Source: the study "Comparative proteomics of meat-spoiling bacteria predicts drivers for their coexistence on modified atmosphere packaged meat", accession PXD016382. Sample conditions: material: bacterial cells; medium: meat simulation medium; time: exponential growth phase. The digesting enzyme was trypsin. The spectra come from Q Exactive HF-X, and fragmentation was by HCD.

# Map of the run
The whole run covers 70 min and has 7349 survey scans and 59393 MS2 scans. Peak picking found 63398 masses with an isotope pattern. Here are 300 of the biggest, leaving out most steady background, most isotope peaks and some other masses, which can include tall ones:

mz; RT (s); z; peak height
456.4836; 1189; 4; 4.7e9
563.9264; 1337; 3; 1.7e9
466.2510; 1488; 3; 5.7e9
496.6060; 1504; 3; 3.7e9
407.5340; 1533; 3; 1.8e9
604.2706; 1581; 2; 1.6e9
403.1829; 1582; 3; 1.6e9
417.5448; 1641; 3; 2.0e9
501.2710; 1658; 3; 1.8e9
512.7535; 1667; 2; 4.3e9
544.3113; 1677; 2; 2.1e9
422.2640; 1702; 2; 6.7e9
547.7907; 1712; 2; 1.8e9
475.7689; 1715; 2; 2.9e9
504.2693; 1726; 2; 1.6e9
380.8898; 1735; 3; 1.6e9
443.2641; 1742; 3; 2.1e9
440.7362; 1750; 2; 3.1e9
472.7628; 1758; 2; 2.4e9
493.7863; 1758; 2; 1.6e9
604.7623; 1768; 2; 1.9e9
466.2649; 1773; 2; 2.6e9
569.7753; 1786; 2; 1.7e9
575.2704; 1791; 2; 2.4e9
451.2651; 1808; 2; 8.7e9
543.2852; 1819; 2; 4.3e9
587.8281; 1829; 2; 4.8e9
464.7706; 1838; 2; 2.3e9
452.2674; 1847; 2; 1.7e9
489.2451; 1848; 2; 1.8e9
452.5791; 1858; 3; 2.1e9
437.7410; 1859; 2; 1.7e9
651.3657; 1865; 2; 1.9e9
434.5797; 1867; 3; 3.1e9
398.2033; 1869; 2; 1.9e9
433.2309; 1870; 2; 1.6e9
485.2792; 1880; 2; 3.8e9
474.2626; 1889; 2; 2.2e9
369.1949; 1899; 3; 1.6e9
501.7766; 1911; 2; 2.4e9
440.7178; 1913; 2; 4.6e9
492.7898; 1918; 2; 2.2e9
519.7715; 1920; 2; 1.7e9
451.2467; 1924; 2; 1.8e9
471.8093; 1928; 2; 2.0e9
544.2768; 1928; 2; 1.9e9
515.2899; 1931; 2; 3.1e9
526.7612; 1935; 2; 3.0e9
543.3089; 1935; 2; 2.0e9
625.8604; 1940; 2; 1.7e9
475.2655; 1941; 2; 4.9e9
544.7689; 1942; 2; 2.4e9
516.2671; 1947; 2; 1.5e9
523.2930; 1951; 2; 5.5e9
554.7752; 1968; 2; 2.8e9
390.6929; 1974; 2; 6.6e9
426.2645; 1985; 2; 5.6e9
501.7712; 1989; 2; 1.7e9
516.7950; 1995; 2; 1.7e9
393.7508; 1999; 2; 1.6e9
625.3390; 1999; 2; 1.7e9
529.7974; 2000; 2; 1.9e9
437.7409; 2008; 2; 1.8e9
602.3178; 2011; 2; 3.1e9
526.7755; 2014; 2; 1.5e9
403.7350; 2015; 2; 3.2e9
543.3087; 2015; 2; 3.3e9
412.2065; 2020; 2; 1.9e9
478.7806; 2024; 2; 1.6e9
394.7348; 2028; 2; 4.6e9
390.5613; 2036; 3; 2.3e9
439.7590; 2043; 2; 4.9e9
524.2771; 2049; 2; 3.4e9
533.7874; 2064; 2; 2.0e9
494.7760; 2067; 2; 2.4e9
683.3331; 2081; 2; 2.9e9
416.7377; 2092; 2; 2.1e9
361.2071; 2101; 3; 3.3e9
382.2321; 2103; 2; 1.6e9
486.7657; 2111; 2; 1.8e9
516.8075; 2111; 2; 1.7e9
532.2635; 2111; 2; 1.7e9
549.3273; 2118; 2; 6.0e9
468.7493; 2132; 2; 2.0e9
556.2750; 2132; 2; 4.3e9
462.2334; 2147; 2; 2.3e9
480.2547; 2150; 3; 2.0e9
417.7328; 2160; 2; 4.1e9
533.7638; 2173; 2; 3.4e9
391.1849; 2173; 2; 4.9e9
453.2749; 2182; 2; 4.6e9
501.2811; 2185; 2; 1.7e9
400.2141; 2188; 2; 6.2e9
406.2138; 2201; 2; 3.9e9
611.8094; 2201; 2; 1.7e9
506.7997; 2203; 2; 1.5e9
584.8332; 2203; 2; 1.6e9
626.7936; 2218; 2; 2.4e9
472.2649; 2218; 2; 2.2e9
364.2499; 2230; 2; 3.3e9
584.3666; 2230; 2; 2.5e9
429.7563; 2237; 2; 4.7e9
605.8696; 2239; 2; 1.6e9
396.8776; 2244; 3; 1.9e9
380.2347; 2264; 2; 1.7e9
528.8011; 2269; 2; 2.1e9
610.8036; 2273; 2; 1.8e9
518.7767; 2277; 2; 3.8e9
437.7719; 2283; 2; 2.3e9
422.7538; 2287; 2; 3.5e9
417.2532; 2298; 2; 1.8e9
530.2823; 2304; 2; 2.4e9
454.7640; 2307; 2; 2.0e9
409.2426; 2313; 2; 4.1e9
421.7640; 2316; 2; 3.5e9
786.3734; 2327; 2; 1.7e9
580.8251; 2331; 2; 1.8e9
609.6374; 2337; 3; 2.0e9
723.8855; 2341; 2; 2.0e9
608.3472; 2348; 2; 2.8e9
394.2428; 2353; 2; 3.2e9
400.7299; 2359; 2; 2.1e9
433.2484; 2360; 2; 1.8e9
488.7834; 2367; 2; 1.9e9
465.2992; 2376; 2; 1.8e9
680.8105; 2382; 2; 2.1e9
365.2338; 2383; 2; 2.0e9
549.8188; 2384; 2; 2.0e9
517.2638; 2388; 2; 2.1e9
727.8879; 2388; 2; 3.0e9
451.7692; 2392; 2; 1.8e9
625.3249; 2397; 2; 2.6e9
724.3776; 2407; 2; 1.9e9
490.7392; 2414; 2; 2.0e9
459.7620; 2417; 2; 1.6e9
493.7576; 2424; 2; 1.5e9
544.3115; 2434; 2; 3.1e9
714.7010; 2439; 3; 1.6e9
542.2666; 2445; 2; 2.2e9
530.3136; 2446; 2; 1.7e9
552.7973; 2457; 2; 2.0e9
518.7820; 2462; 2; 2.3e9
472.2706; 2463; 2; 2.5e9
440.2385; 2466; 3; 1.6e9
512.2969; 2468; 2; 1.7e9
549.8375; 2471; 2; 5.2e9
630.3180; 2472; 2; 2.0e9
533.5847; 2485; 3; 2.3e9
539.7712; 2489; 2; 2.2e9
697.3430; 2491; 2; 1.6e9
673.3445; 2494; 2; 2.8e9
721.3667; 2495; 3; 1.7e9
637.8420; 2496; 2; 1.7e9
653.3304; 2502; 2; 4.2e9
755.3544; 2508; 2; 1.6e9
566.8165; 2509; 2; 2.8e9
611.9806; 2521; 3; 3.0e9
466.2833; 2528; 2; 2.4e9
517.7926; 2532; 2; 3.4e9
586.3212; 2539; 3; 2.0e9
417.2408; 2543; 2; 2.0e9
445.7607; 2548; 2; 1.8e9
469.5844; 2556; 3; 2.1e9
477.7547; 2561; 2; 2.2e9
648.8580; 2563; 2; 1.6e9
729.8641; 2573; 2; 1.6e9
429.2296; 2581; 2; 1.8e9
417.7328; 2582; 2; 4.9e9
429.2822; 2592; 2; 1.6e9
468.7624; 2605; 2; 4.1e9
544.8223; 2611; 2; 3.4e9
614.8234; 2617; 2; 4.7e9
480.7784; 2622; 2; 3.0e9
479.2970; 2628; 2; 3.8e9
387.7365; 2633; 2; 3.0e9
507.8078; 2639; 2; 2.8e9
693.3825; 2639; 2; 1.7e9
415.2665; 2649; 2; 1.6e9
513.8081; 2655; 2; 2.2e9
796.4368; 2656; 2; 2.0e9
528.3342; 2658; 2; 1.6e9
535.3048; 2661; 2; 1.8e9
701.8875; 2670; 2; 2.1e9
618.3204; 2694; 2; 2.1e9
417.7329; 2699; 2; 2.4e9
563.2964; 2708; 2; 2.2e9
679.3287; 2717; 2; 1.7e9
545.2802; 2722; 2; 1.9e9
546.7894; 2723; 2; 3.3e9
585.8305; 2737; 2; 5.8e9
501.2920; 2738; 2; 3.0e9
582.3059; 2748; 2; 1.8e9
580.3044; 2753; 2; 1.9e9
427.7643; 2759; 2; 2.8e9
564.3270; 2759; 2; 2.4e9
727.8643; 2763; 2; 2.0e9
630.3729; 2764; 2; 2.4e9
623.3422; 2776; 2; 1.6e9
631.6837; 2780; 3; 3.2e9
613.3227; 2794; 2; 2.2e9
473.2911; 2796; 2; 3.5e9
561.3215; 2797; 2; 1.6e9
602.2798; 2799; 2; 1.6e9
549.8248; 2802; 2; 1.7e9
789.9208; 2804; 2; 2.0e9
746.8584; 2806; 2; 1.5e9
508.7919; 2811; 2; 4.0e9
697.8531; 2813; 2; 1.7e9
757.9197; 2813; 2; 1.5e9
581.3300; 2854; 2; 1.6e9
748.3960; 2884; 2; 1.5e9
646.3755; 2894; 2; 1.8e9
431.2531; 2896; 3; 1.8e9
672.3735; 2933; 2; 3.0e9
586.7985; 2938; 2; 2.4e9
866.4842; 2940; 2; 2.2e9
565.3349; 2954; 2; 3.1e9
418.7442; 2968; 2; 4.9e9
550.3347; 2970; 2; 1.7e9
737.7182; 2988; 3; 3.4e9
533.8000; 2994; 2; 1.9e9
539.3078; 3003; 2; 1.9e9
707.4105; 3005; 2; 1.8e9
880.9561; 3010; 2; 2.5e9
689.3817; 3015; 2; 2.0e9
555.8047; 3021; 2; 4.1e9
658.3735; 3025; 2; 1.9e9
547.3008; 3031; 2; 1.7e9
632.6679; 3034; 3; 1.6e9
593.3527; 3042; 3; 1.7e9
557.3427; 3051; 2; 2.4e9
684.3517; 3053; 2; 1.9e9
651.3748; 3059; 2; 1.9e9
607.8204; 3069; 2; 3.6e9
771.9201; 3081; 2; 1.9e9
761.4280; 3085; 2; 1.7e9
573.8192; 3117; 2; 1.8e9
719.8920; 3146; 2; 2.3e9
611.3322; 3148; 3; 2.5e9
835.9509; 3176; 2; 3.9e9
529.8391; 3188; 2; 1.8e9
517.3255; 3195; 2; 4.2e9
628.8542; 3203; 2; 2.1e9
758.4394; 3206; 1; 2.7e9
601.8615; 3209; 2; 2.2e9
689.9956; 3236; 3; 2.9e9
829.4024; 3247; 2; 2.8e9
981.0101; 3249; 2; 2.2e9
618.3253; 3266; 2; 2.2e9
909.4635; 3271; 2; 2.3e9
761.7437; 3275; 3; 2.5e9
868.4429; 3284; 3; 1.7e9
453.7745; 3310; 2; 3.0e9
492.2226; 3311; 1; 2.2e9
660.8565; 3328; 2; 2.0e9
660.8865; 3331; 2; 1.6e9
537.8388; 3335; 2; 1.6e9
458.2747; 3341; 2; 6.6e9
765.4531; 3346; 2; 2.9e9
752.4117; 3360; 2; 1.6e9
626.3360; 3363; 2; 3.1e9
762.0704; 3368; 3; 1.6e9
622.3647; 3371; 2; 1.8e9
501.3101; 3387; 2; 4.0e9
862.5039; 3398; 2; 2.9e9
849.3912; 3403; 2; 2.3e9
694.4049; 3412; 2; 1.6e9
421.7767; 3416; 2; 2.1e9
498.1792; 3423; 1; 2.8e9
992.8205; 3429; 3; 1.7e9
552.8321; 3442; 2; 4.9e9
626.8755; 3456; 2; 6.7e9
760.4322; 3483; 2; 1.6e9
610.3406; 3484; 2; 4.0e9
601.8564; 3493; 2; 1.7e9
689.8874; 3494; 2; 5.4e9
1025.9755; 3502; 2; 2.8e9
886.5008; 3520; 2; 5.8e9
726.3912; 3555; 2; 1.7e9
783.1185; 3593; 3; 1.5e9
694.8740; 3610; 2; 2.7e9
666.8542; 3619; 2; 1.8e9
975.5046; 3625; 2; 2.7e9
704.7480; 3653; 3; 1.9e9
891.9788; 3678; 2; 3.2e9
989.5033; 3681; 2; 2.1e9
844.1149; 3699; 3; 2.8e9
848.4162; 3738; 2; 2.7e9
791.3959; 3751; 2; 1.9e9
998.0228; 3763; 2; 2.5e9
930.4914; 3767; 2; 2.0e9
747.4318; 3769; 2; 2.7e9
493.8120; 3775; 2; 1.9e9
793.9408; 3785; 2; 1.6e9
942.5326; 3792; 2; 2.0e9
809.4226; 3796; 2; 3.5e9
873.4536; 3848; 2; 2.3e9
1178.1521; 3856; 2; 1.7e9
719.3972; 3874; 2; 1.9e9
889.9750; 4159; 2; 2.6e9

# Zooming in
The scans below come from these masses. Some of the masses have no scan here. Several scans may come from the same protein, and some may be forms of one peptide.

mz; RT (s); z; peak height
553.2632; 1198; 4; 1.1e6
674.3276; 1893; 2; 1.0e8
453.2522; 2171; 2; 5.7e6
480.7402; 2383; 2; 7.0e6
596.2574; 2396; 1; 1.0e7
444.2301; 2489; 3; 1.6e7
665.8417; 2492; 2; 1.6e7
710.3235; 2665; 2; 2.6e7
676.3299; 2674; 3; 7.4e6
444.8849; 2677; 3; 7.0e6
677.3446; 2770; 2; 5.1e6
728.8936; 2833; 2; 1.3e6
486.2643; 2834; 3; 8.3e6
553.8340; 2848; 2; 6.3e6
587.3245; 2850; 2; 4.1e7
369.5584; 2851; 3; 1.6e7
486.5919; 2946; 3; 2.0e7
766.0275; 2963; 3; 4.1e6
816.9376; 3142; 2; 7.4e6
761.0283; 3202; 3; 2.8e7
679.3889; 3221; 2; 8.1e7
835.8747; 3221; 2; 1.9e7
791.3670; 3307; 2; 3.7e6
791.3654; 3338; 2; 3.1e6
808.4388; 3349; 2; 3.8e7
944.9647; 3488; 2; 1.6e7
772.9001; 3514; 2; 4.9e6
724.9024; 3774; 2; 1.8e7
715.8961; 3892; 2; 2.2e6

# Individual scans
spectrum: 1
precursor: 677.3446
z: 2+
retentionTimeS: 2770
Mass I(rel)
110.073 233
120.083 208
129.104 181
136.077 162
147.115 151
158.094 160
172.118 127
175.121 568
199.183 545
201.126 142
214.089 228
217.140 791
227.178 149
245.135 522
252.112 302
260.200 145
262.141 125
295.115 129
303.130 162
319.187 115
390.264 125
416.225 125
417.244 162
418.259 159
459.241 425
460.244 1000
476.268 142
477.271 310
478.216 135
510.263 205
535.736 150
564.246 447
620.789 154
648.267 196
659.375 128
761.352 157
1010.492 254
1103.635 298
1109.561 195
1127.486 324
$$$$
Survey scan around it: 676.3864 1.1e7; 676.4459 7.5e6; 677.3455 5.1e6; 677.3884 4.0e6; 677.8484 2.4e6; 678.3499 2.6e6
First choice: MLVTNDAVSFEK
Confidence: 0.90
Lower-ranked matches: none close
From: Sucrose-6-phosphate hydrolase (C122C_0333, A0ABM9V1S7)
Interpreted peaks:
- a2+, 217.140
- b2+, 245.135
- y9+, 1010.492
- Imm-F, 120.083
- y4+, 510.263
- y10+, 1109.561
- y1-H2O+, 129.104
- y1+, 147.115

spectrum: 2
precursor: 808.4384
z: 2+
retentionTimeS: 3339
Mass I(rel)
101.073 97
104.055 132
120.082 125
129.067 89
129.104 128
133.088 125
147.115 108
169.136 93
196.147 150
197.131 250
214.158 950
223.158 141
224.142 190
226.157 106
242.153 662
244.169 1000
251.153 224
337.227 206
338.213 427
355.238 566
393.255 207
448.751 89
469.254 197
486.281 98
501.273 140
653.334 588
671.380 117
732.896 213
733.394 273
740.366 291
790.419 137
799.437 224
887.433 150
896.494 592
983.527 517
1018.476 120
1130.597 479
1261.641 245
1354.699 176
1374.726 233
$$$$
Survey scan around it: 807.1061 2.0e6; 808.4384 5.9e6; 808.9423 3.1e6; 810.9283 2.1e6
First choice: QILMFSPQGLAADPK
Confidence: 0.99
Lower-ranked matches: none close
From: Sucrose-6-phosphate hydrolase (C122C_0333, A0ABM9V1S7)
Interpreted peaks:
- y2+, 244.169
- a2+, 214.158
- b2+, 242.153
- y9+, 896.494
- b3+, 355.238
- y10+, 983.527
- y11+, 1130.597
- b3-NH3+, 338.213
- y12+, 1261.641
- y13+, 1374.726
- y8+, 799.437
- b3-H2O+, 337.227
- b4-NH3+, 469.254
- b2-H2O+, 224.142
- b13-H2O+, 1354.699
- y5+, 501.273
- Imm-M, 104.055
- y1-H2O+, 129.104
- Imm-F, 120.082
- y7+, 671.380
- y1+, 147.115
- y2-H2O+, 226.157
- b4+, 486.281
- a1+, 101.073
- y9++, 448.751

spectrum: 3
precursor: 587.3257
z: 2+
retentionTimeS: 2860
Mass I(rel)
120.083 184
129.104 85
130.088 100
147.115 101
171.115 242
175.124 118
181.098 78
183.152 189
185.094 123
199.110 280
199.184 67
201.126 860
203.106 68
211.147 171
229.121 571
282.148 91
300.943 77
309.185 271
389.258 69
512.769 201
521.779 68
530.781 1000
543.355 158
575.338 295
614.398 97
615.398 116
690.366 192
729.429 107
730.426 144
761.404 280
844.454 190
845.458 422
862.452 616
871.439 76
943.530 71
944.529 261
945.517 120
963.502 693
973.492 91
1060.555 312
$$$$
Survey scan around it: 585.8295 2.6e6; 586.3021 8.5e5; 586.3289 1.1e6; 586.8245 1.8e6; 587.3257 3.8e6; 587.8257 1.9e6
First choice: IPTTADWTIR
Confidence: 0.99
Lower-ranked matches: none close
From: Sucrose-6-phosphate hydrolase (C122C_0333, A0ABM9V1S7)
Interpreted peaks:
- y9++, 530.781
- y8+, 963.502
- y7+, 862.452
- y9+, 1060.555
- y4+, 575.338
- internal PT, 199.110
- y6+, 761.404
- internal PT-CO, 171.115
- y5+, 690.366
- a2+, 183.152
- b2+, 211.147
- internal TT-H2O, 185.094
- y1+, 175.124
- internal PT-H2O, 181.098
- y3+, 389.258
- y9-H2O++, 521.779
- internal TT, 203.106

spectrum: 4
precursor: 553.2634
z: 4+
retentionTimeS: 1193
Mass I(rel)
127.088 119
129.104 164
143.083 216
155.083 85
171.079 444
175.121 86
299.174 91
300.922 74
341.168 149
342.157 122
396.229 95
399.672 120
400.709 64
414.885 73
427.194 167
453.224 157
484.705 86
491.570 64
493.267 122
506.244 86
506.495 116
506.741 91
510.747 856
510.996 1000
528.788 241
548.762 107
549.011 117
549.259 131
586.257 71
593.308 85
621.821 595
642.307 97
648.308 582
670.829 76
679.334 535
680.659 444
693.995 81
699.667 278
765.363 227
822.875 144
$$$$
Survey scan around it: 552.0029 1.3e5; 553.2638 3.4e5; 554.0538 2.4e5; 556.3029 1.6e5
First choice: no confident match

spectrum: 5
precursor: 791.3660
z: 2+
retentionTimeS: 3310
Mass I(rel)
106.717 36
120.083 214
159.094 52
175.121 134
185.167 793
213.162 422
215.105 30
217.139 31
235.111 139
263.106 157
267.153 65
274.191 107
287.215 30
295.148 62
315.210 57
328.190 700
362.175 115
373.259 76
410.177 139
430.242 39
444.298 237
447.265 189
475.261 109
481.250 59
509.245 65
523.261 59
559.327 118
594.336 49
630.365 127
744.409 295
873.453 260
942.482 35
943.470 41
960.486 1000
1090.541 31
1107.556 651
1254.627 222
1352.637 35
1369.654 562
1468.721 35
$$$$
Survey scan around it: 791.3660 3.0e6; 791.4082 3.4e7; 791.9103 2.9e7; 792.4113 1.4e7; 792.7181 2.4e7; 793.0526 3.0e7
First choice: IMWGWAGMM(ox)TPER
Confidence: 0.35
Lower-ranked matches: IMWGWAGM(ox)MTPER [0.25]
Same sequence; the site is what is uncertain.
From: Sucrose-6-phosphate hydrolase (C122C_0333, A0ABM9V1S7), if the peptide is right
Interpreted peaks (top candidate):
- y7-H2O++, 410.177
- y1+, 175.121
- Imm-W, 159.094
- a2+, 217.139

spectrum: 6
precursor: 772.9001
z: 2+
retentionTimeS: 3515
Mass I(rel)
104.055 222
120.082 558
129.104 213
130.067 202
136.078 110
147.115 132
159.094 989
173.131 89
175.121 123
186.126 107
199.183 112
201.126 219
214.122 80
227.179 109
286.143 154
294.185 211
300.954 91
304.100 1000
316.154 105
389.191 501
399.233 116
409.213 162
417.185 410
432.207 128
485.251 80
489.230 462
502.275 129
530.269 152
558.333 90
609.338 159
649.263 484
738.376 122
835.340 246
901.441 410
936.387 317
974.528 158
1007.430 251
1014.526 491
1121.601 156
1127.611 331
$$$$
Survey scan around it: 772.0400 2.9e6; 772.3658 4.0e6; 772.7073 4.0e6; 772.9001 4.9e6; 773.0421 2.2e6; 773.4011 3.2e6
First choice: MGDIIIYESIDFK isolated at M+1
Confidence: 0.99
Lower-ranked matches: none close
From: Sucrose-6-phosphate hydrolase (C122C_0333, A0ABM9V1S7)
Interpreted peaks:
- b3+, 304.100
- Imm-F, 120.082
- a4+, 389.191
- y8+, 1014.526
- y7+, 901.441
- b4+, 417.185
- y9+, 1127.611
- Imm-M, 104.055
- internal SI, 201.126
- y1-H2O+, 129.104
- y2+, 294.185
- y3+, 409.213
- internal GDI, 286.143
- b5+, 530.269
- y1+, 147.115
- a5+, 502.275
- y6+, 738.376
- internal II-CO, 199.183
- Imm-Y, 136.078
- internal II, 227.179
- internal SID, 316.154
- internal SI-CO, 173.131

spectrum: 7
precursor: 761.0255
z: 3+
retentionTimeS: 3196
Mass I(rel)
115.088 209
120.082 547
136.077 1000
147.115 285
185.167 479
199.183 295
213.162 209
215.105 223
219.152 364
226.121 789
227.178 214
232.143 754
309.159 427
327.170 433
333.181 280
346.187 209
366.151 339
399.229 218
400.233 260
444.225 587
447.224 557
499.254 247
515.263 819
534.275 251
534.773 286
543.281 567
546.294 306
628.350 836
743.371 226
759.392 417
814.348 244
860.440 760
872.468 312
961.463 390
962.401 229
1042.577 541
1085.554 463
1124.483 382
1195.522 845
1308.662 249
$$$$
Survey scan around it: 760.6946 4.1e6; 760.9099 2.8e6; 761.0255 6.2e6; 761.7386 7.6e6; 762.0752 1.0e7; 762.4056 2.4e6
First choice: EVDHGFEFYAPQTMIAPDGR isolated at M+1
Confidence: 0.90
Lower-ranked matches: none close
From: Sucrose-6-phosphate hydrolase (C122C_0333, A0ABM9V1S7)
Interpreted peaks:
- Imm-Y, 136.077
- b10+, 1195.522
- y6+, 628.350
- y5+, 515.263
- internal PQ, 226.121
- y8+, 860.440
- y2+, 232.143
- y4+, 444.225
- y10++, 543.281
- Imm-F, 120.082
- y10+, 1085.554
- internal PQT, 327.170
- internal PQT-H2O, 309.159
- y7+, 759.392
- b9+, 1124.483
- y10-NH3++, 534.773
- y10-H2O++, 534.275
- b7+, 814.348
- internal VD, 215.105
- internal TMI, 346.187

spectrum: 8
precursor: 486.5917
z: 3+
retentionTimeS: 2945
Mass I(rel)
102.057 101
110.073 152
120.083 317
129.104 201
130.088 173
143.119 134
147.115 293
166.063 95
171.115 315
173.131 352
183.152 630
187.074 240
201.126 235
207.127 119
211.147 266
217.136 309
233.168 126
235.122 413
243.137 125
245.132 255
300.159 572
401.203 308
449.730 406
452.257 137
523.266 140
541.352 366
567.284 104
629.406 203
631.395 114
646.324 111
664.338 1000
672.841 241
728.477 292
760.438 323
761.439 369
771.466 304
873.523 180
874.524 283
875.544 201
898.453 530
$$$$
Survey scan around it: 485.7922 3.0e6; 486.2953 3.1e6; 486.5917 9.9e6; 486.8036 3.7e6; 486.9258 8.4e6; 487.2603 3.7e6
First choice: LGELFPHPN(deam)GFTK
Confidence: 0.99
Lower-ranked matches: none close
From: Sucrose-6-phosphate hydrolase (C122C_0333, A0ABM9V1S7)
Interpreted peaks:
- y6+, 664.338
- b3+, 300.159
- y8+, 898.453
- internal PH, 235.122
- y8++, 449.730
- Imm-F, 120.083
- b2+, 171.115
- internal FP-CO, 217.136
- y7++, 401.203
- y1+, 147.115
- internal FP, 245.132
- y12++, 672.841
- internal GE, 187.074
- y1-H2O+, 129.104
- y1-NH3+, 130.088
- Imm-H, 110.073
- y9++, 523.266
- y4+, 452.257
- a2+, 143.119
- internal EL, 243.137
- internal PH-CO, 207.127
- y6-H2O+, 646.324
- y5+, 567.284
- Imm-E, 102.057

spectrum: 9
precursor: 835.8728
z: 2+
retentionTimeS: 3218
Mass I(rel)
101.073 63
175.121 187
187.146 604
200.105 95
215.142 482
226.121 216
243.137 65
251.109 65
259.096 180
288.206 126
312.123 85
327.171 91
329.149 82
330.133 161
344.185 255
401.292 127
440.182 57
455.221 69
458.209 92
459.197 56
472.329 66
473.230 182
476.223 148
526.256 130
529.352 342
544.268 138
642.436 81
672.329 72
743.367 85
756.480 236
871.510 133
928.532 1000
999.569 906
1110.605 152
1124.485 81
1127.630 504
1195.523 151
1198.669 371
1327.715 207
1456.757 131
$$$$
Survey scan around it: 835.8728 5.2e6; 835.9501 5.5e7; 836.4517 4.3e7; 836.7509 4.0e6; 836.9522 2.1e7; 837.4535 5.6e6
First choice: EVDHGFEFYAPQTM
Confidence: 0.60
Lower-ranked matches: none close
From: Sucrose-6-phosphate hydrolase (C122C_0333, A0ABM9V1S7), if the peptide is right
Interpreted peaks:
- b10+, 1195.523
- y4+, 476.223
- y4-H2O+, 458.209
- b9+, 1124.485
- y2+, 251.109
- y4-NH3+, 459.197

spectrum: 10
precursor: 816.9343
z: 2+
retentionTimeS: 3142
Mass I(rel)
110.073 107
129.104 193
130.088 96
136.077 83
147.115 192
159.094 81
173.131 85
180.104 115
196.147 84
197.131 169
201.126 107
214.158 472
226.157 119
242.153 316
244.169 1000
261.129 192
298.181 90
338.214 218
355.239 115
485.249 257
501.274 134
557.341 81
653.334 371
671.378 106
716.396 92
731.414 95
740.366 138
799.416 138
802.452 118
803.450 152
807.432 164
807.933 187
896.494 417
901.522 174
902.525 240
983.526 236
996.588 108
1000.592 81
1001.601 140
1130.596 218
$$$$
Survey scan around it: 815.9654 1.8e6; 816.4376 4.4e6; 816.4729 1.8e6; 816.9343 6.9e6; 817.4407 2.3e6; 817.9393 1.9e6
First choice: QILM(ox)FSPQGLAADPK isolated at M+1
Confidence: 0.99
Lower-ranked matches: none close
From: Sucrose-6-phosphate hydrolase (C122C_0333, A0ABM9V1S7)
Interpreted peaks:
- y2+, 244.169
- a2+, 214.158
- y9+, 896.494
- b2+, 242.153
- b4-NH3+, 485.249
- y10+, 983.526
- b3-NH3+, 338.214
- y11+, 1130.596
- y1-H2O+, 129.104
- y1+, 147.115
- internal LM(ox), 261.129
- precursor-H2O++ 13C, 807.933
- precursor-H2O++, 807.432
- y5+, 501.274
- y2-H2O+, 226.157
- b3+, 355.239
- y7+, 671.378
- y1-NH3+, 130.088

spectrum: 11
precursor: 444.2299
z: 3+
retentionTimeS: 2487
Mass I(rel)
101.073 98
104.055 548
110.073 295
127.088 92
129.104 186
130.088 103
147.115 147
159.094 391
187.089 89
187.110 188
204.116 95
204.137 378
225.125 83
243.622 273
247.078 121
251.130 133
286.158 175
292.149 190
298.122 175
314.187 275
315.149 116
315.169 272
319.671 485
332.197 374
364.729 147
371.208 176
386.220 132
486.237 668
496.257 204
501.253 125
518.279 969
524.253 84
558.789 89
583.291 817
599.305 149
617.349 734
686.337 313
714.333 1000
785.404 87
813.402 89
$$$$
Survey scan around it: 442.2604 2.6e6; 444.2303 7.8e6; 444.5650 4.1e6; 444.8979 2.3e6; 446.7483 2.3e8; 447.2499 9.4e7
First choice: DVRDPMVWQGK
Confidence: 0.99
Lower-ranked matches: none close
From: Sucrose-6-phosphate hydrolase (C122C_0333, A0ABM9V1S7)
Interpreted peaks:
- b6+, 714.333
- y4+, 518.279
- b5+, 583.291
- y5+, 617.349
- b4+, 486.237
- Imm-M, 104.055
- Imm-W, 159.094
- y2+, 204.137
- y3+, 332.197
- a6+, 686.337
- y3-H2O+, 314.187
- b4++, 243.622
- y3-NH3+, 315.169
- b5++, 292.149
- a2+, 187.110
- y1-H2O+, 129.104
- b3+, 371.208
- internal VW, 286.158
- y1+, 147.115
- y4-NH3++, 251.130
- y4-NH3+, 501.253
- internal WQ, 315.149
- y1-NH3+, 130.088
- Imm-Q, 101.073
- y9++, 558.789
- b7+, 813.402
- a7+, 785.404

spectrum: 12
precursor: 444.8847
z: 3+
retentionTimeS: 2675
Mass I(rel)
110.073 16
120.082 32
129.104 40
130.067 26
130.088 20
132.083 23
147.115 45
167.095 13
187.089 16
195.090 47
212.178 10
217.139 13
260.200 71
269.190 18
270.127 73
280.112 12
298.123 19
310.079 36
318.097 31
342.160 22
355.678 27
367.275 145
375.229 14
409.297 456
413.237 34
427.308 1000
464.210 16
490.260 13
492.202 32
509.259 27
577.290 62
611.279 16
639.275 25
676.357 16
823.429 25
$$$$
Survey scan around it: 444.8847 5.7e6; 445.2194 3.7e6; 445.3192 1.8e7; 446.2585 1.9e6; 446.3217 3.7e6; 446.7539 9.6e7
First choice: EWGHFVSDDLK
Confidence: 0.99
Lower-ranked matches: none close
From: Sucrose-6-phosphate hydrolase (C122C_0333, A0ABM9V1S7)
Interpreted peaks:
- y2+, 260.200
- y5+, 577.290
- y1+, 147.115
- y1-H2O+, 129.104
- b4-H2O+, 492.202
- Imm-F, 120.082
- y9++, 509.259
- b5-H2O+, 639.275
- y7+, 823.429
- y1-NH3+, 130.088
- b2-H2O+, 298.123
- Imm-H, 110.073
- y6+, 676.357
- y3+, 375.229
- y4+, 490.260

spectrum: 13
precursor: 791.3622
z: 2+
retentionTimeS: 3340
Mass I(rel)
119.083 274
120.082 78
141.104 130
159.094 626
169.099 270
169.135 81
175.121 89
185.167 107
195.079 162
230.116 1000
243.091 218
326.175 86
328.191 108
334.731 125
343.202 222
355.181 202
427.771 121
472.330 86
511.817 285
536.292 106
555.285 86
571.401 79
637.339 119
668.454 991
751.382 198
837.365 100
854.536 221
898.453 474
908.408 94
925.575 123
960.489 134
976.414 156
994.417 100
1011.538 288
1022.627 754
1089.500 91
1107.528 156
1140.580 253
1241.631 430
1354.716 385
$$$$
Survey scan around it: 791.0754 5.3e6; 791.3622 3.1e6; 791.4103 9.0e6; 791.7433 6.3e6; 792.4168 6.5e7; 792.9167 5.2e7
First choice: IMWGWAGMM(ox)TPER
Confidence: 0.45
Lower-ranked matches: IMWGWAGM(ox)MTPER [0.45]
Same sequence; the site is what is uncertain.
From: Sucrose-6-phosphate hydrolase (C122C_0333, A0ABM9V1S7)
Interpreted peaks (top candidate):
- Imm-W, 159.094
- y7+, 837.365
- y8+, 908.408
- y1+, 175.121

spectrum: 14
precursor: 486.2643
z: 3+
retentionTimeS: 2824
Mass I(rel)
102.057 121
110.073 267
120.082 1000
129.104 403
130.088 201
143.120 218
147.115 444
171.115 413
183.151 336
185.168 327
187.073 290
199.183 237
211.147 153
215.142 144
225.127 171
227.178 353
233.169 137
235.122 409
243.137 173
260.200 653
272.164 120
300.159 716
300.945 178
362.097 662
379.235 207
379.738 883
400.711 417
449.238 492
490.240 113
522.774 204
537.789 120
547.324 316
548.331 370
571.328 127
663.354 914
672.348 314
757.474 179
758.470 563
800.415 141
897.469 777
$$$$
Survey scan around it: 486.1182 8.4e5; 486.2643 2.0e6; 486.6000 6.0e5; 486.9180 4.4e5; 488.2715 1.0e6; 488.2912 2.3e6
Relative to scan 8, the neutral mass is about 0.98 Da lighter. Shared peaks include scan 8's b2+, b3+ and y1+. Moved by the same mass, divided by the ion's charge: that scan's y6+ to 663.354, y7++ to 400.711, y8+ to 897.469, y8++ to 449.238, y9++ to 522.774.
First choice: LGELFPHPNGFTK
Confidence: 0.99
Lower-ranked matches: none close
From: Sucrose-6-phosphate hydrolase (C122C_0333, A0ABM9V1S7)
Interpreted peaks:
- Imm-F, 120.082
- y6+, 663.354
- y8+, 897.469
- b3+, 300.159
- y8++, 449.238
- y1+, 147.115
- y7++, 400.711
- b2+, 171.115
- internal PH, 235.122
- y1-H2O+, 129.104
- y12++, 672.348
- internal GE, 187.073
- Imm-H, 110.073
- a2+, 143.120
- y9++, 522.774
- y1-NH3+, 130.088
- internal EL, 243.137
- internal EL-H2O, 225.127
- internal EL-CO, 215.142
- y7+, 800.415
- Imm-E, 102.057
- a3+, 272.164

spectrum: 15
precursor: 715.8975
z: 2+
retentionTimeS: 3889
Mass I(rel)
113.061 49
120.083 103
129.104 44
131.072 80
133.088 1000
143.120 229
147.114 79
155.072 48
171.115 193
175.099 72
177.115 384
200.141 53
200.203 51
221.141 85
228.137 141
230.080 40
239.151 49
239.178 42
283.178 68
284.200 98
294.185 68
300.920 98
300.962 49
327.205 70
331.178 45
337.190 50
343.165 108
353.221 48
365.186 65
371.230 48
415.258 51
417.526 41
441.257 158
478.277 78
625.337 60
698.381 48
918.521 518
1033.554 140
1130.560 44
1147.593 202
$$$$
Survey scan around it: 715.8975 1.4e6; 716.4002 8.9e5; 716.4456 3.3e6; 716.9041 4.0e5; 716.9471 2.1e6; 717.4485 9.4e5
First choice: GLLNDPN(-nh3)GLIFFK
Confidence: 0.70
Lower-ranked matches: none close
From: Sucrose-6-phosphate hydrolase (C122C_0333, A0ABM9V1S7), if the peptide is right
Interpreted peaks:
- y8+, 918.521
- a2+, 143.120
- y10+, 1147.593
- b2+, 171.115
- y3+, 441.257
- y9+, 1033.554
- internal LND, 343.165
- Imm-F, 120.083
- b3+, 284.200
- y1+, 147.114
- y2+, 294.185
- internal PN(-nh3)GL, 365.186
- y10-NH3+, 1130.560
- y1-H2O+, 129.104

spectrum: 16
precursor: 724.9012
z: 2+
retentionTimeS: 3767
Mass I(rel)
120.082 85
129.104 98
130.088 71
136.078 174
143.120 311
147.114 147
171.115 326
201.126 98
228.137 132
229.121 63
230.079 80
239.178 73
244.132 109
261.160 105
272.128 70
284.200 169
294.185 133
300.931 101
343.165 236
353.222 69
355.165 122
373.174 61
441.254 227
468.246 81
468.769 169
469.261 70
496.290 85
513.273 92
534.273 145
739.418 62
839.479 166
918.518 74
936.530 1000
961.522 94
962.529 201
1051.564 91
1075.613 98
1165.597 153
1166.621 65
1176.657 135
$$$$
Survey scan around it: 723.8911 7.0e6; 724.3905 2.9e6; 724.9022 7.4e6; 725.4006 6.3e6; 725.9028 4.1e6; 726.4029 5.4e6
First choice: GLLNDPN(deam)GLIFFK
Confidence: 0.95
Lower-ranked matches: none close
From: Sucrose-6-phosphate hydrolase (C122C_0333, A0ABM9V1S7)
Interpreted peaks:
- y8+, 936.530
- b2+, 171.115
- a2+, 143.120
- internal LND, 343.165
- y3+, 441.254
- b3+, 284.200
- y8++, 468.769
- y7+, 839.479
- y10+, 1165.597
- y1+, 147.114
- y2+, 294.185
- internal LN, 228.137
- y1-H2O+, 129.104
- b5+, 513.273
- y9+, 1051.564
- Imm-F, 120.082
- internal ND, 230.079
- y1-NH3+, 130.088

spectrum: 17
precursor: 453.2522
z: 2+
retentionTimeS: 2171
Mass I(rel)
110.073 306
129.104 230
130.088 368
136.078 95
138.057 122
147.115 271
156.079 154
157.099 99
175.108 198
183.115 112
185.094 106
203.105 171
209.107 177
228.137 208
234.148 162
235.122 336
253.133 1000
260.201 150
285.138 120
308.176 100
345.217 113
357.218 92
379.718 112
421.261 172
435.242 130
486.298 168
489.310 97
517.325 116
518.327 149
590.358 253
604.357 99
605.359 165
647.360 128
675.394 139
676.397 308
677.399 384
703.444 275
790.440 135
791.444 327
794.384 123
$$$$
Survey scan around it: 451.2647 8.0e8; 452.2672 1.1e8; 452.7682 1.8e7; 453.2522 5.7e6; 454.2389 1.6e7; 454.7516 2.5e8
First choice: FHLYPTK
Confidence: 0.95
Lower-ranked matches: none close
From: Sucrose-6-phosphate hydrolase (C122C_0333, A0ABM9V1S7)
Interpreted peaks:
- y1-NH3+, 130.088
- Imm-H, 110.073
- y1+, 147.115
- b2+, 285.138
- y3+, 345.217
- y6++, 379.718
- Imm-Y, 136.078

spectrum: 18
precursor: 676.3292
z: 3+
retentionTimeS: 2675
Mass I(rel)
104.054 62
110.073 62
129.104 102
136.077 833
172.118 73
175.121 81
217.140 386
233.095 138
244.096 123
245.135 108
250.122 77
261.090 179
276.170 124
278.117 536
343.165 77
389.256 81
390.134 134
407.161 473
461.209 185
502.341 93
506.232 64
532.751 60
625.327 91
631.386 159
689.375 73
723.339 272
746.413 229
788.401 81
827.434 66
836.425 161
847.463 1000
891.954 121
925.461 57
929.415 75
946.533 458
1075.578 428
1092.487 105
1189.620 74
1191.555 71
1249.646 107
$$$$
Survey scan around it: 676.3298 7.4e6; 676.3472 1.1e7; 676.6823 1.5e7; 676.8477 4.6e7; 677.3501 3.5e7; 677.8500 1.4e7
First choice: YNEIHNTGYVIGQFDEK
Confidence: 0.40
Lower-ranked matches: YENIHNTGYVIGQFDEK [0.30]
The peaks leave doubt about the order of one residue pair.
Interpreted peaks (top candidate):
- Imm-Y, 136.077
- b2+, 278.117
- b3+, 407.161
- y6+, 723.339
- b2-NH3+, 261.090
- y7+, 836.425
- b3-NH3+, 390.134
- b9+, 1092.487
- y1-H2O+, 129.104
- a2+, 250.122
- b8+, 929.415
- b10+, 1191.555
- Imm-H, 110.073
Likely also present: YNEVTDELITR [z=2] - y1+ 175.121, y2+ 276.170, y3+ 389.256, y4+ 502.341, b4+ 506.232, y5+ 631.386, y6+ 746.413, y7+ 847.463, y8+ 946.533, y9+ 1075.578, y10+ 1189.620

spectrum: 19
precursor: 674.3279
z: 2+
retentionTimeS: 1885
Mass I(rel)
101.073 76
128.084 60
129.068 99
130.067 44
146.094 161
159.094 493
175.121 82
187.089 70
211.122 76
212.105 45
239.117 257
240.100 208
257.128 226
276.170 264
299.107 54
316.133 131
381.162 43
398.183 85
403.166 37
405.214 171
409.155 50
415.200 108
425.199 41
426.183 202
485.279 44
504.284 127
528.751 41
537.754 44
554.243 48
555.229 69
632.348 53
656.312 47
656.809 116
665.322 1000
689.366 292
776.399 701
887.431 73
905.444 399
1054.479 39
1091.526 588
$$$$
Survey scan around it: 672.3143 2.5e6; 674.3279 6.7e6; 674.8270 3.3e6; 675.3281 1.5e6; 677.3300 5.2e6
First choice: QQWESGQVETR
Confidence: 0.99
Lower-ranked matches: none close
From: Sucrose-6-phosphate hydrolase (C122C_0333, A0ABM9V1S7)
Interpreted peaks:
- precursor-H2O++, 665.322
- y7+, 776.399
- y9+, 1091.526
- Imm-W, 159.094
- y8+, 905.444
- y6+, 689.366
- y2+, 276.170
- b2-H2O+, 239.117
- b2+, 257.128
- b2-NH3+, 240.100
- b3-NH3+, 426.183
- y3+, 405.214
- internal WE, 316.133
- y4+, 504.284
- y1+, 175.121
- a1+, 101.073
- y8-H2O+, 887.431
- b4-NH3+, 555.229
- y5+, 632.348
- b4-H2O+, 554.243
- y9-NH3++, 537.754
- b3-H2O+, 425.199
- b9-H2O+, 1054.479
- internal WES, 403.166

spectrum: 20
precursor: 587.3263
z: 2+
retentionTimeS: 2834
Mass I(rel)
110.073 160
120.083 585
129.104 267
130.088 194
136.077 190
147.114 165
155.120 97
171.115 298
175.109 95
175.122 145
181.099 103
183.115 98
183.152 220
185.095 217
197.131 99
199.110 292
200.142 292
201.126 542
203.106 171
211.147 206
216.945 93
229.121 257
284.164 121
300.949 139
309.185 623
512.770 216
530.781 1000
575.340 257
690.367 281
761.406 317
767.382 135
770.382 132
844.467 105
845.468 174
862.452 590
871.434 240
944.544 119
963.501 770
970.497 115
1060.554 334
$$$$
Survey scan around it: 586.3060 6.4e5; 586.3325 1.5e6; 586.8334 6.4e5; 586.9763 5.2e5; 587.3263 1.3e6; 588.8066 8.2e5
Same precursor as scan 3 and at about the same time. Recurring here: that scan's y1+, y4+, y5+, y6+, y7+, y8+, y9+ and y9++.
First choice: IPTTADWTIR
Confidence: 0.99
Lower-ranked matches: none close
From: Sucrose-6-phosphate hydrolase (C122C_0333, A0ABM9V1S7)
Interpreted peaks:
- y9++, 530.781
- y8+, 963.501
- y7+, 862.452
- y9+, 1060.554
- y6+, 761.406
- internal PT-CO, 171.115
- internal PT, 199.110
- y5+, 690.367
- y4+, 575.340
- a2+, 183.152
- internal TT-H2O, 185.095
- b2+, 211.147
- internal TT, 203.106
- y1+, 175.122
- b7-H2O+, 767.382
- internal PT-H2O, 181.099
- internal TT-CO, 175.109

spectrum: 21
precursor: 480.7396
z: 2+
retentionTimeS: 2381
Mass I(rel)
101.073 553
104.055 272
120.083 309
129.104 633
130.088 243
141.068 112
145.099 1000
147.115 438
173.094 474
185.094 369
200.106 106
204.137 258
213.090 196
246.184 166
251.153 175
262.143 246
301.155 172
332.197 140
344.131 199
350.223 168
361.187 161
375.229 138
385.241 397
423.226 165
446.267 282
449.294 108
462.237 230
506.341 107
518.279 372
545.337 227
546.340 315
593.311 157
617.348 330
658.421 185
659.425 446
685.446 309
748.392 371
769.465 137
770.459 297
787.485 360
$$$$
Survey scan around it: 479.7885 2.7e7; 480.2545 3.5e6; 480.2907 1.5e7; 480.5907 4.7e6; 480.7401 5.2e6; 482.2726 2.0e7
Compared with scan 11, this peptide measures about 370.20 Da lighter. The peaks in common include that scan's y1+, y2+, y3+, y4+ and y5+. Shifted by that mass: scan 11's b5+ to 213.090 (b2+ here), b6+ to 344.131 (b3+ here).
First choice: DPMVWQGK
Confidence: 0.99
Lower-ranked matches: none close
From: Sucrose-6-phosphate hydrolase (C122C_0333, A0ABM9V1S7)
Interpreted peaks:
- y1-H2O+, 129.104
- Imm-Q, 101.073
- y1+, 147.115
- y4+, 518.279
- y6+, 748.392
- a2+, 185.094
- y5+, 617.348
- Imm-M, 104.055
- y2+, 204.137
- y1-NH3+, 130.088
- b3+, 344.131
- b2+, 213.090
- y7++, 423.226
- y3+, 332.197
Likely also present: TAQLVALDK [z=2] - b2+ 173.094, y2+ 262.143, b3+ 301.155, y3+ 375.229, y4+ 446.267, y5+ 545.337, y6+ 658.421

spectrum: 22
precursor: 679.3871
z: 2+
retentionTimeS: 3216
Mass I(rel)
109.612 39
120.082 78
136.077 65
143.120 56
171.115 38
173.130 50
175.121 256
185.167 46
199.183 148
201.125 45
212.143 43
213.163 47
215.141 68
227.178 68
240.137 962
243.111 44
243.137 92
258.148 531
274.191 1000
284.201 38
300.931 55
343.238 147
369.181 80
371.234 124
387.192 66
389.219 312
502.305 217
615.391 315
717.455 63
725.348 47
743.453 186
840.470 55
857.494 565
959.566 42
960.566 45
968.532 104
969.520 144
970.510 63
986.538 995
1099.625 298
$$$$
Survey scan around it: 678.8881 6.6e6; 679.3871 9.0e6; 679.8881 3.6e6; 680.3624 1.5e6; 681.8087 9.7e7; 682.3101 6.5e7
First choice: GSLIENQLLDVR isolated at M+1
Confidence: 0.99
Lower-ranked matches: none close
From: Sucrose-6-phosphate hydrolase (C122C_0333, A0ABM9V1S7)
Interpreted peaks:
- y2+, 274.191
- y8+, 986.538
- b3-H2O+, 240.137
- y7+, 857.494
- b3+, 258.148
- y5+, 615.391
- y3+, 389.219
- y9+, 1099.625
- y1+, 175.121
- y4+, 502.305
- y6+, 743.453
- internal LI-CO, 199.183
- a4+, 343.238
- y8-NH3+, 969.520
- b4+, 371.234
- y8-H2O+, 968.532
- internal IE, 243.137
- internal LI, 227.178
- internal IE-CO, 215.141
- y7-NH3+, 840.470
- internal SL-CO, 173.130
- internal SL, 201.125
- internal NQ, 243.111

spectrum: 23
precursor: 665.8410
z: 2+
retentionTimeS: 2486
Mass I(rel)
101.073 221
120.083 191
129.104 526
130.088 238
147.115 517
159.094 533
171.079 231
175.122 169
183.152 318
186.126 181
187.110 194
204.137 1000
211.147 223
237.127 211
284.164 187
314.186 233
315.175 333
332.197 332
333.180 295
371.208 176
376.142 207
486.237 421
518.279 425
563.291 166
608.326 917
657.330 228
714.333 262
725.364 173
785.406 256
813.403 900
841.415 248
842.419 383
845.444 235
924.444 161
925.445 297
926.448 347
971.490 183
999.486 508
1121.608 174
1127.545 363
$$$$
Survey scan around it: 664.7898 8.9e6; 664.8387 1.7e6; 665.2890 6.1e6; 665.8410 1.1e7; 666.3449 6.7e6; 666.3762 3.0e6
The same neutral mass as scan 11, at another charge and at about the same time. The peaks in common include scan 11's b3+, b4+, b6+, b7+, y1+, y2+, y3+ and y4+.
First choice: DVRDPMVWQGK
Confidence: 0.99
Lower-ranked matches: none close
From: Sucrose-6-phosphate hydrolase (C122C_0333, A0ABM9V1S7)
Interpreted peaks:
- y2+, 204.137
- y10++, 608.326
- b7+, 813.403
- Imm-W, 159.094
- y1-H2O+, 129.104
- y1+, 147.115
- b8+, 999.486
- y4+, 518.279
- b4+, 486.237
- b9+, 1127.545
- y3+, 332.197
- b6+, 714.333
- a7+, 785.406
- y1-NH3+, 130.088
- y7+, 845.444
- y3-H2O+, 314.186
- precursor-NH3++, 657.330
- Imm-Q, 101.073
- a2+, 187.110
- a8+, 971.490
- y2-H2O+, 186.126
- b3+, 371.208

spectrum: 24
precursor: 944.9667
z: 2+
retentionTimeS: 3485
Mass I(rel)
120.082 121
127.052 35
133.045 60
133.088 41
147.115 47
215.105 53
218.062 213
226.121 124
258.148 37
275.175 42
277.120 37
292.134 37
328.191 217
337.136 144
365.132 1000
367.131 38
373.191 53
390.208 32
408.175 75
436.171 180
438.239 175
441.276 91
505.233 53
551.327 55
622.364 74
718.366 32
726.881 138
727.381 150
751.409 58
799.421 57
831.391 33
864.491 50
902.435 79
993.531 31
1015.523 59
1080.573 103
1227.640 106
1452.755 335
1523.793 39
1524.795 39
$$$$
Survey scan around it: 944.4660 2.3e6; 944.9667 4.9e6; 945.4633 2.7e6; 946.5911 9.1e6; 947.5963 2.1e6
First choice: unidentified

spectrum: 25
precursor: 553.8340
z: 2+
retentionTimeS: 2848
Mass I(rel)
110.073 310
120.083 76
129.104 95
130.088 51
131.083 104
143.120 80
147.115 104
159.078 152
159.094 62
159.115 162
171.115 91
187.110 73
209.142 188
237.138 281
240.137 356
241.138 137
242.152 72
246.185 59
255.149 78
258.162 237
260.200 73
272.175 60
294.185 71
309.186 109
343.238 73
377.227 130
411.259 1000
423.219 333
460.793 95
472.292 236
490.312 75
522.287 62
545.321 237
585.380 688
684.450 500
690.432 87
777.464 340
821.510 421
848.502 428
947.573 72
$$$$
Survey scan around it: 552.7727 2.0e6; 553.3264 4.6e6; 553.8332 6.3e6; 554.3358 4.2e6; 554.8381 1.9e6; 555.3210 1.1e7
First choice: WVHVLSLPR
Confidence: 0.99
Lower-ranked matches: none close
From: Sucrose-6-phosphate hydrolase (C122C_0333, A0ABM9V1S7)
Interpreted peaks:
- y7++, 411.259
- y5+, 585.380
- y6+, 684.450
- y7+, 821.510
- b3+, 423.219
- Imm-H, 110.073
- internal VH, 237.138
- a2+, 258.162
- precursor-NH3++, 545.321
- y4+, 472.292
- internal VH-CO, 209.142
- b5-H2O++, 309.186
- y8++, 460.793
- y2-NH3+, 255.149
- Imm-W, 159.094
- b4+, 522.287
- y2+, 272.175

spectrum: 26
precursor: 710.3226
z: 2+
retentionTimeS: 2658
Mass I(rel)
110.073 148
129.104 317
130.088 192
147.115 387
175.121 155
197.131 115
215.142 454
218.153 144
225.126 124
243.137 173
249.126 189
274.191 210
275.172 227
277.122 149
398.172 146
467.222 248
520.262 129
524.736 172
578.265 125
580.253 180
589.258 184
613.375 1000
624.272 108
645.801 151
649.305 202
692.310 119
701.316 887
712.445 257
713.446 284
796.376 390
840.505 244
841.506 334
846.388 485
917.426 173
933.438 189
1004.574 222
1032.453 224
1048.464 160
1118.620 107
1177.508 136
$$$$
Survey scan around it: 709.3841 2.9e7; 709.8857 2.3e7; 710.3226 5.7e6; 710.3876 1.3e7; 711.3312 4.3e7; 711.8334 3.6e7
First choice: unidentified

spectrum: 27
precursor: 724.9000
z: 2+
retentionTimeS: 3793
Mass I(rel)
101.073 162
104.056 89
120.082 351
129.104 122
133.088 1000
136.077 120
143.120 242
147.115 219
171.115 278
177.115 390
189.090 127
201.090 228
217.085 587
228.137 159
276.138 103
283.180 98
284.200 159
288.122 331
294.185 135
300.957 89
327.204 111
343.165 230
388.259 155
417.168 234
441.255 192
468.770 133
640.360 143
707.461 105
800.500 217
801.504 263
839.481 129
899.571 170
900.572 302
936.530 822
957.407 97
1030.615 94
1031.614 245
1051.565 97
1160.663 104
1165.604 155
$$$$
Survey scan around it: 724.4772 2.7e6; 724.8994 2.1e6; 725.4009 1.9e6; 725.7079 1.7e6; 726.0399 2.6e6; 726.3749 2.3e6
The same precursor as scan 16 and at about the same time. Recurring here: that scan's y1+, y2+, y3+, y7+, y8+, y8++, y9+ and y10+.
First choice: GLLNDPN(deam)GLIFFK
Confidence: 0.90
Lower-ranked matches: none close
From: Sucrose-6-phosphate hydrolase (C122C_0333, A0ABM9V1S7)
Interpreted peaks:
- y8+, 936.530
- Imm-F, 120.082
- b2+, 171.115
- a2+, 143.120
- internal LND, 343.165
- y1+, 147.115
- y3+, 441.255
- b3+, 284.200
- y10+, 1165.604
- y2+, 294.185
- y8++, 468.770
- y7+, 839.481
- y1-H2O+, 129.104
- y9+, 1051.565

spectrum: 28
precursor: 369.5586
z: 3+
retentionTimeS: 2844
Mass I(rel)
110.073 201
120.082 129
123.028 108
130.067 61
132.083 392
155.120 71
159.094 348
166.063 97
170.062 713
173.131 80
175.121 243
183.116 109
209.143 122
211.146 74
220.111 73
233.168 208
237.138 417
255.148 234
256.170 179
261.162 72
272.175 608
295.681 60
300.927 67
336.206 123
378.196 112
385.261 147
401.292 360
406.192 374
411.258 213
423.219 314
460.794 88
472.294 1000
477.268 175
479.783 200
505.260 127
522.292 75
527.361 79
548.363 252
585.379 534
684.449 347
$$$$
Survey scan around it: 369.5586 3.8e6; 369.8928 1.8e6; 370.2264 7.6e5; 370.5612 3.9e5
Same neutral mass as scan 25, at another charge and at about the same time. Recurring here: that scan's b3+, b4+, y2+, y4+, y5+, y6+, y7++ and y8++.
First choice: WVHVLSLPR
Confidence: 0.99
Lower-ranked matches: none close
From: Sucrose-6-phosphate hydrolase (C122C_0333, A0ABM9V1S7)
Interpreted peaks:
- y4+, 472.294
- y2+, 272.175
- y5+, 585.379
- internal VH, 237.138
- Imm-W, 159.094
- y6+, 684.449
- b3+, 423.219
- y1+, 175.121
- y2-NH3+, 255.148
- y7++, 411.258
- Imm-H, 110.073
- y3+, 385.261
- internal VHV, 336.206
- internal VH-CO, 209.143
- y8++, 460.794
- b4+, 522.292
- internal LP, 211.146

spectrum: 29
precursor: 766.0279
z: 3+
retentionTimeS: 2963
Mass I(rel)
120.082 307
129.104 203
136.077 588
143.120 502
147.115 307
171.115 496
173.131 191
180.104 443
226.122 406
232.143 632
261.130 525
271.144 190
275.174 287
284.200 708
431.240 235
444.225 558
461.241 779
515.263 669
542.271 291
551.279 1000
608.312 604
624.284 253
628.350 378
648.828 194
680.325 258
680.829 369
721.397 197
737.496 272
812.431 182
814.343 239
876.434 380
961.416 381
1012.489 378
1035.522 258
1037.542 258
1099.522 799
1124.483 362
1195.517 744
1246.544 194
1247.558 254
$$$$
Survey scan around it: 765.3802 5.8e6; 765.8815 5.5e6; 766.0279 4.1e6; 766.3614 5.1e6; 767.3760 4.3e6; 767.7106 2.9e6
First choice: EVDHGFEFYAPQTM(ox)IAPDGR
Confidence: 0.90
Lower-ranked matches: none close
From: Sucrose-6-phosphate hydrolase (C122C_0333, A0ABM9V1S7)
Interpreted peaks:
- y10++, 551.279
- b10+, 1195.517
- y5+, 515.263
- y2+, 232.143
- Imm-Y, 136.077
- y4+, 444.225
- internal M(ox)I, 261.130
- internal PQ, 226.122
- b8+, 961.416
- y8+, 876.434
- y6+, 628.350
- b9+, 1124.483
- Imm-F, 120.082
- y10-H2O++, 542.271
- y10-CH4SO+, 1037.542
- b7+, 814.343
- y8-CH4SO+, 812.431
Likely also present: GILM(ox)SGSM(ox)IFGEQK [z=2] - y1+ 147.115, b2+ 171.115, y2+ 275.174, b3+ 284.200, b4+ 431.240, y4+ 461.241, y5+ 608.312, y6+ 721.397, y9+ 1012.489, y10+ 1099.522

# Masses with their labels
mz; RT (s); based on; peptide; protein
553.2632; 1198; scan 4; not assigned; -
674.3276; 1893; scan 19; QQWESGQVETR; Sucrose-6-phosphate hydrolase (A0ABM9V1S7)
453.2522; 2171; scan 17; FHLYPTK; Sucrose-6-phosphate hydrolase (A0ABM9V1S7)
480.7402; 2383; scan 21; DPMVWQGK; Sucrose-6-phosphate hydrolase (A0ABM9V1S7)
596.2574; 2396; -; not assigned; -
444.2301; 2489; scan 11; DVRDPMVWQGK; Sucrose-6-phosphate hydrolase (A0ABM9V1S7)
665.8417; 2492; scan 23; DVRDPMVWQGK; Sucrose-6-phosphate hydrolase (A0ABM9V1S7)
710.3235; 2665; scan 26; not assigned; -
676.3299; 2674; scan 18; YNEIHNTGYVIGQFDEK (only a guess); -
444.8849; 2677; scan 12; EWGHFVSDDLK; Sucrose-6-phosphate hydrolase (A0ABM9V1S7)
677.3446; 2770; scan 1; MLVTNDAVSFEK; Sucrose-6-phosphate hydrolase (A0ABM9V1S7)
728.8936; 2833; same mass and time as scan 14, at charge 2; LGELFPHPNGFTK; Sucrose-6-phosphate hydrolase (A0ABM9V1S7)
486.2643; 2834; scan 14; LGELFPHPNGFTK; Sucrose-6-phosphate hydrolase (A0ABM9V1S7)
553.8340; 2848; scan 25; WVHVLSLPR; Sucrose-6-phosphate hydrolase (A0ABM9V1S7)
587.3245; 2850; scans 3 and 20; IPTTADWTIR; Sucrose-6-phosphate hydrolase (A0ABM9V1S7)
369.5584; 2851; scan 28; WVHVLSLPR; Sucrose-6-phosphate hydrolase (A0ABM9V1S7)
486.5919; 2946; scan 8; LGELFPHPN(deam)GFTK; Sucrose-6-phosphate hydrolase (A0ABM9V1S7)
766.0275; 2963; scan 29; EVDHGFEFYAPQTM(ox)IAPDGR; Sucrose-6-phosphate hydrolase (A0ABM9V1S7)
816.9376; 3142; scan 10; QILM(ox)FSPQGLAADPK isolated at M+1; Sucrose-6-phosphate hydrolase (A0ABM9V1S7)
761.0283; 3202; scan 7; EVDHGFEFYAPQTMIAPDGR isolated at M+1; Sucrose-6-phosphate hydrolase (A0ABM9V1S7)
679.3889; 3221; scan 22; GSLIENQLLDVR isolated at M+1; Sucrose-6-phosphate hydrolase (A0ABM9V1S7)
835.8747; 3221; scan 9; EVDHGFEFYAPQTM (uncertain); Sucrose-6-phosphate hydrolase (A0ABM9V1S7), if the peptide is right
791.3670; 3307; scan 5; IMWGWAGMM(ox)TPER (only a guess); Sucrose-6-phosphate hydrolase (A0ABM9V1S7), if the peptide is right
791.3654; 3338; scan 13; IMWGWAGMM(ox)TPER (site uncertain); Sucrose-6-phosphate hydrolase (A0ABM9V1S7)
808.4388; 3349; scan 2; QILMFSPQGLAADPK; Sucrose-6-phosphate hydrolase (A0ABM9V1S7)
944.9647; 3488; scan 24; not assigned; -
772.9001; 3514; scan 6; MGDIIIYESIDFK isolated at M+1; Sucrose-6-phosphate hydrolase (A0ABM9V1S7)
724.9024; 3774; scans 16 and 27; GLLNDPN(deam)GLIFFK; Sucrose-6-phosphate hydrolase (A0ABM9V1S7)
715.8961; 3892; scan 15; GLLNDPN(-nh3)GLIFFK (uncertain); Sucrose-6-phosphate hydrolase (A0ABM9V1S7), if the peptide is right

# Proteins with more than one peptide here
- Scans 1, 2, 3, 6, 7, 8, 10, 11, 12, 13, 14, 16, 17, 19, 20, 21, 22, 23, 25, 27, 28 and 29: 15 peptides of Sucrose-6-phosphate hydrolase (C122C_0333, A0ABM9V1S7). These scans cover residues 1-32, 52-62, 129-152, 168-180, 186-197, 213-227, 259-278, 280-292, 304-312, 349-358 and 377-387 of its 421 residues. Scans 5, 9 and 15 may belong here too.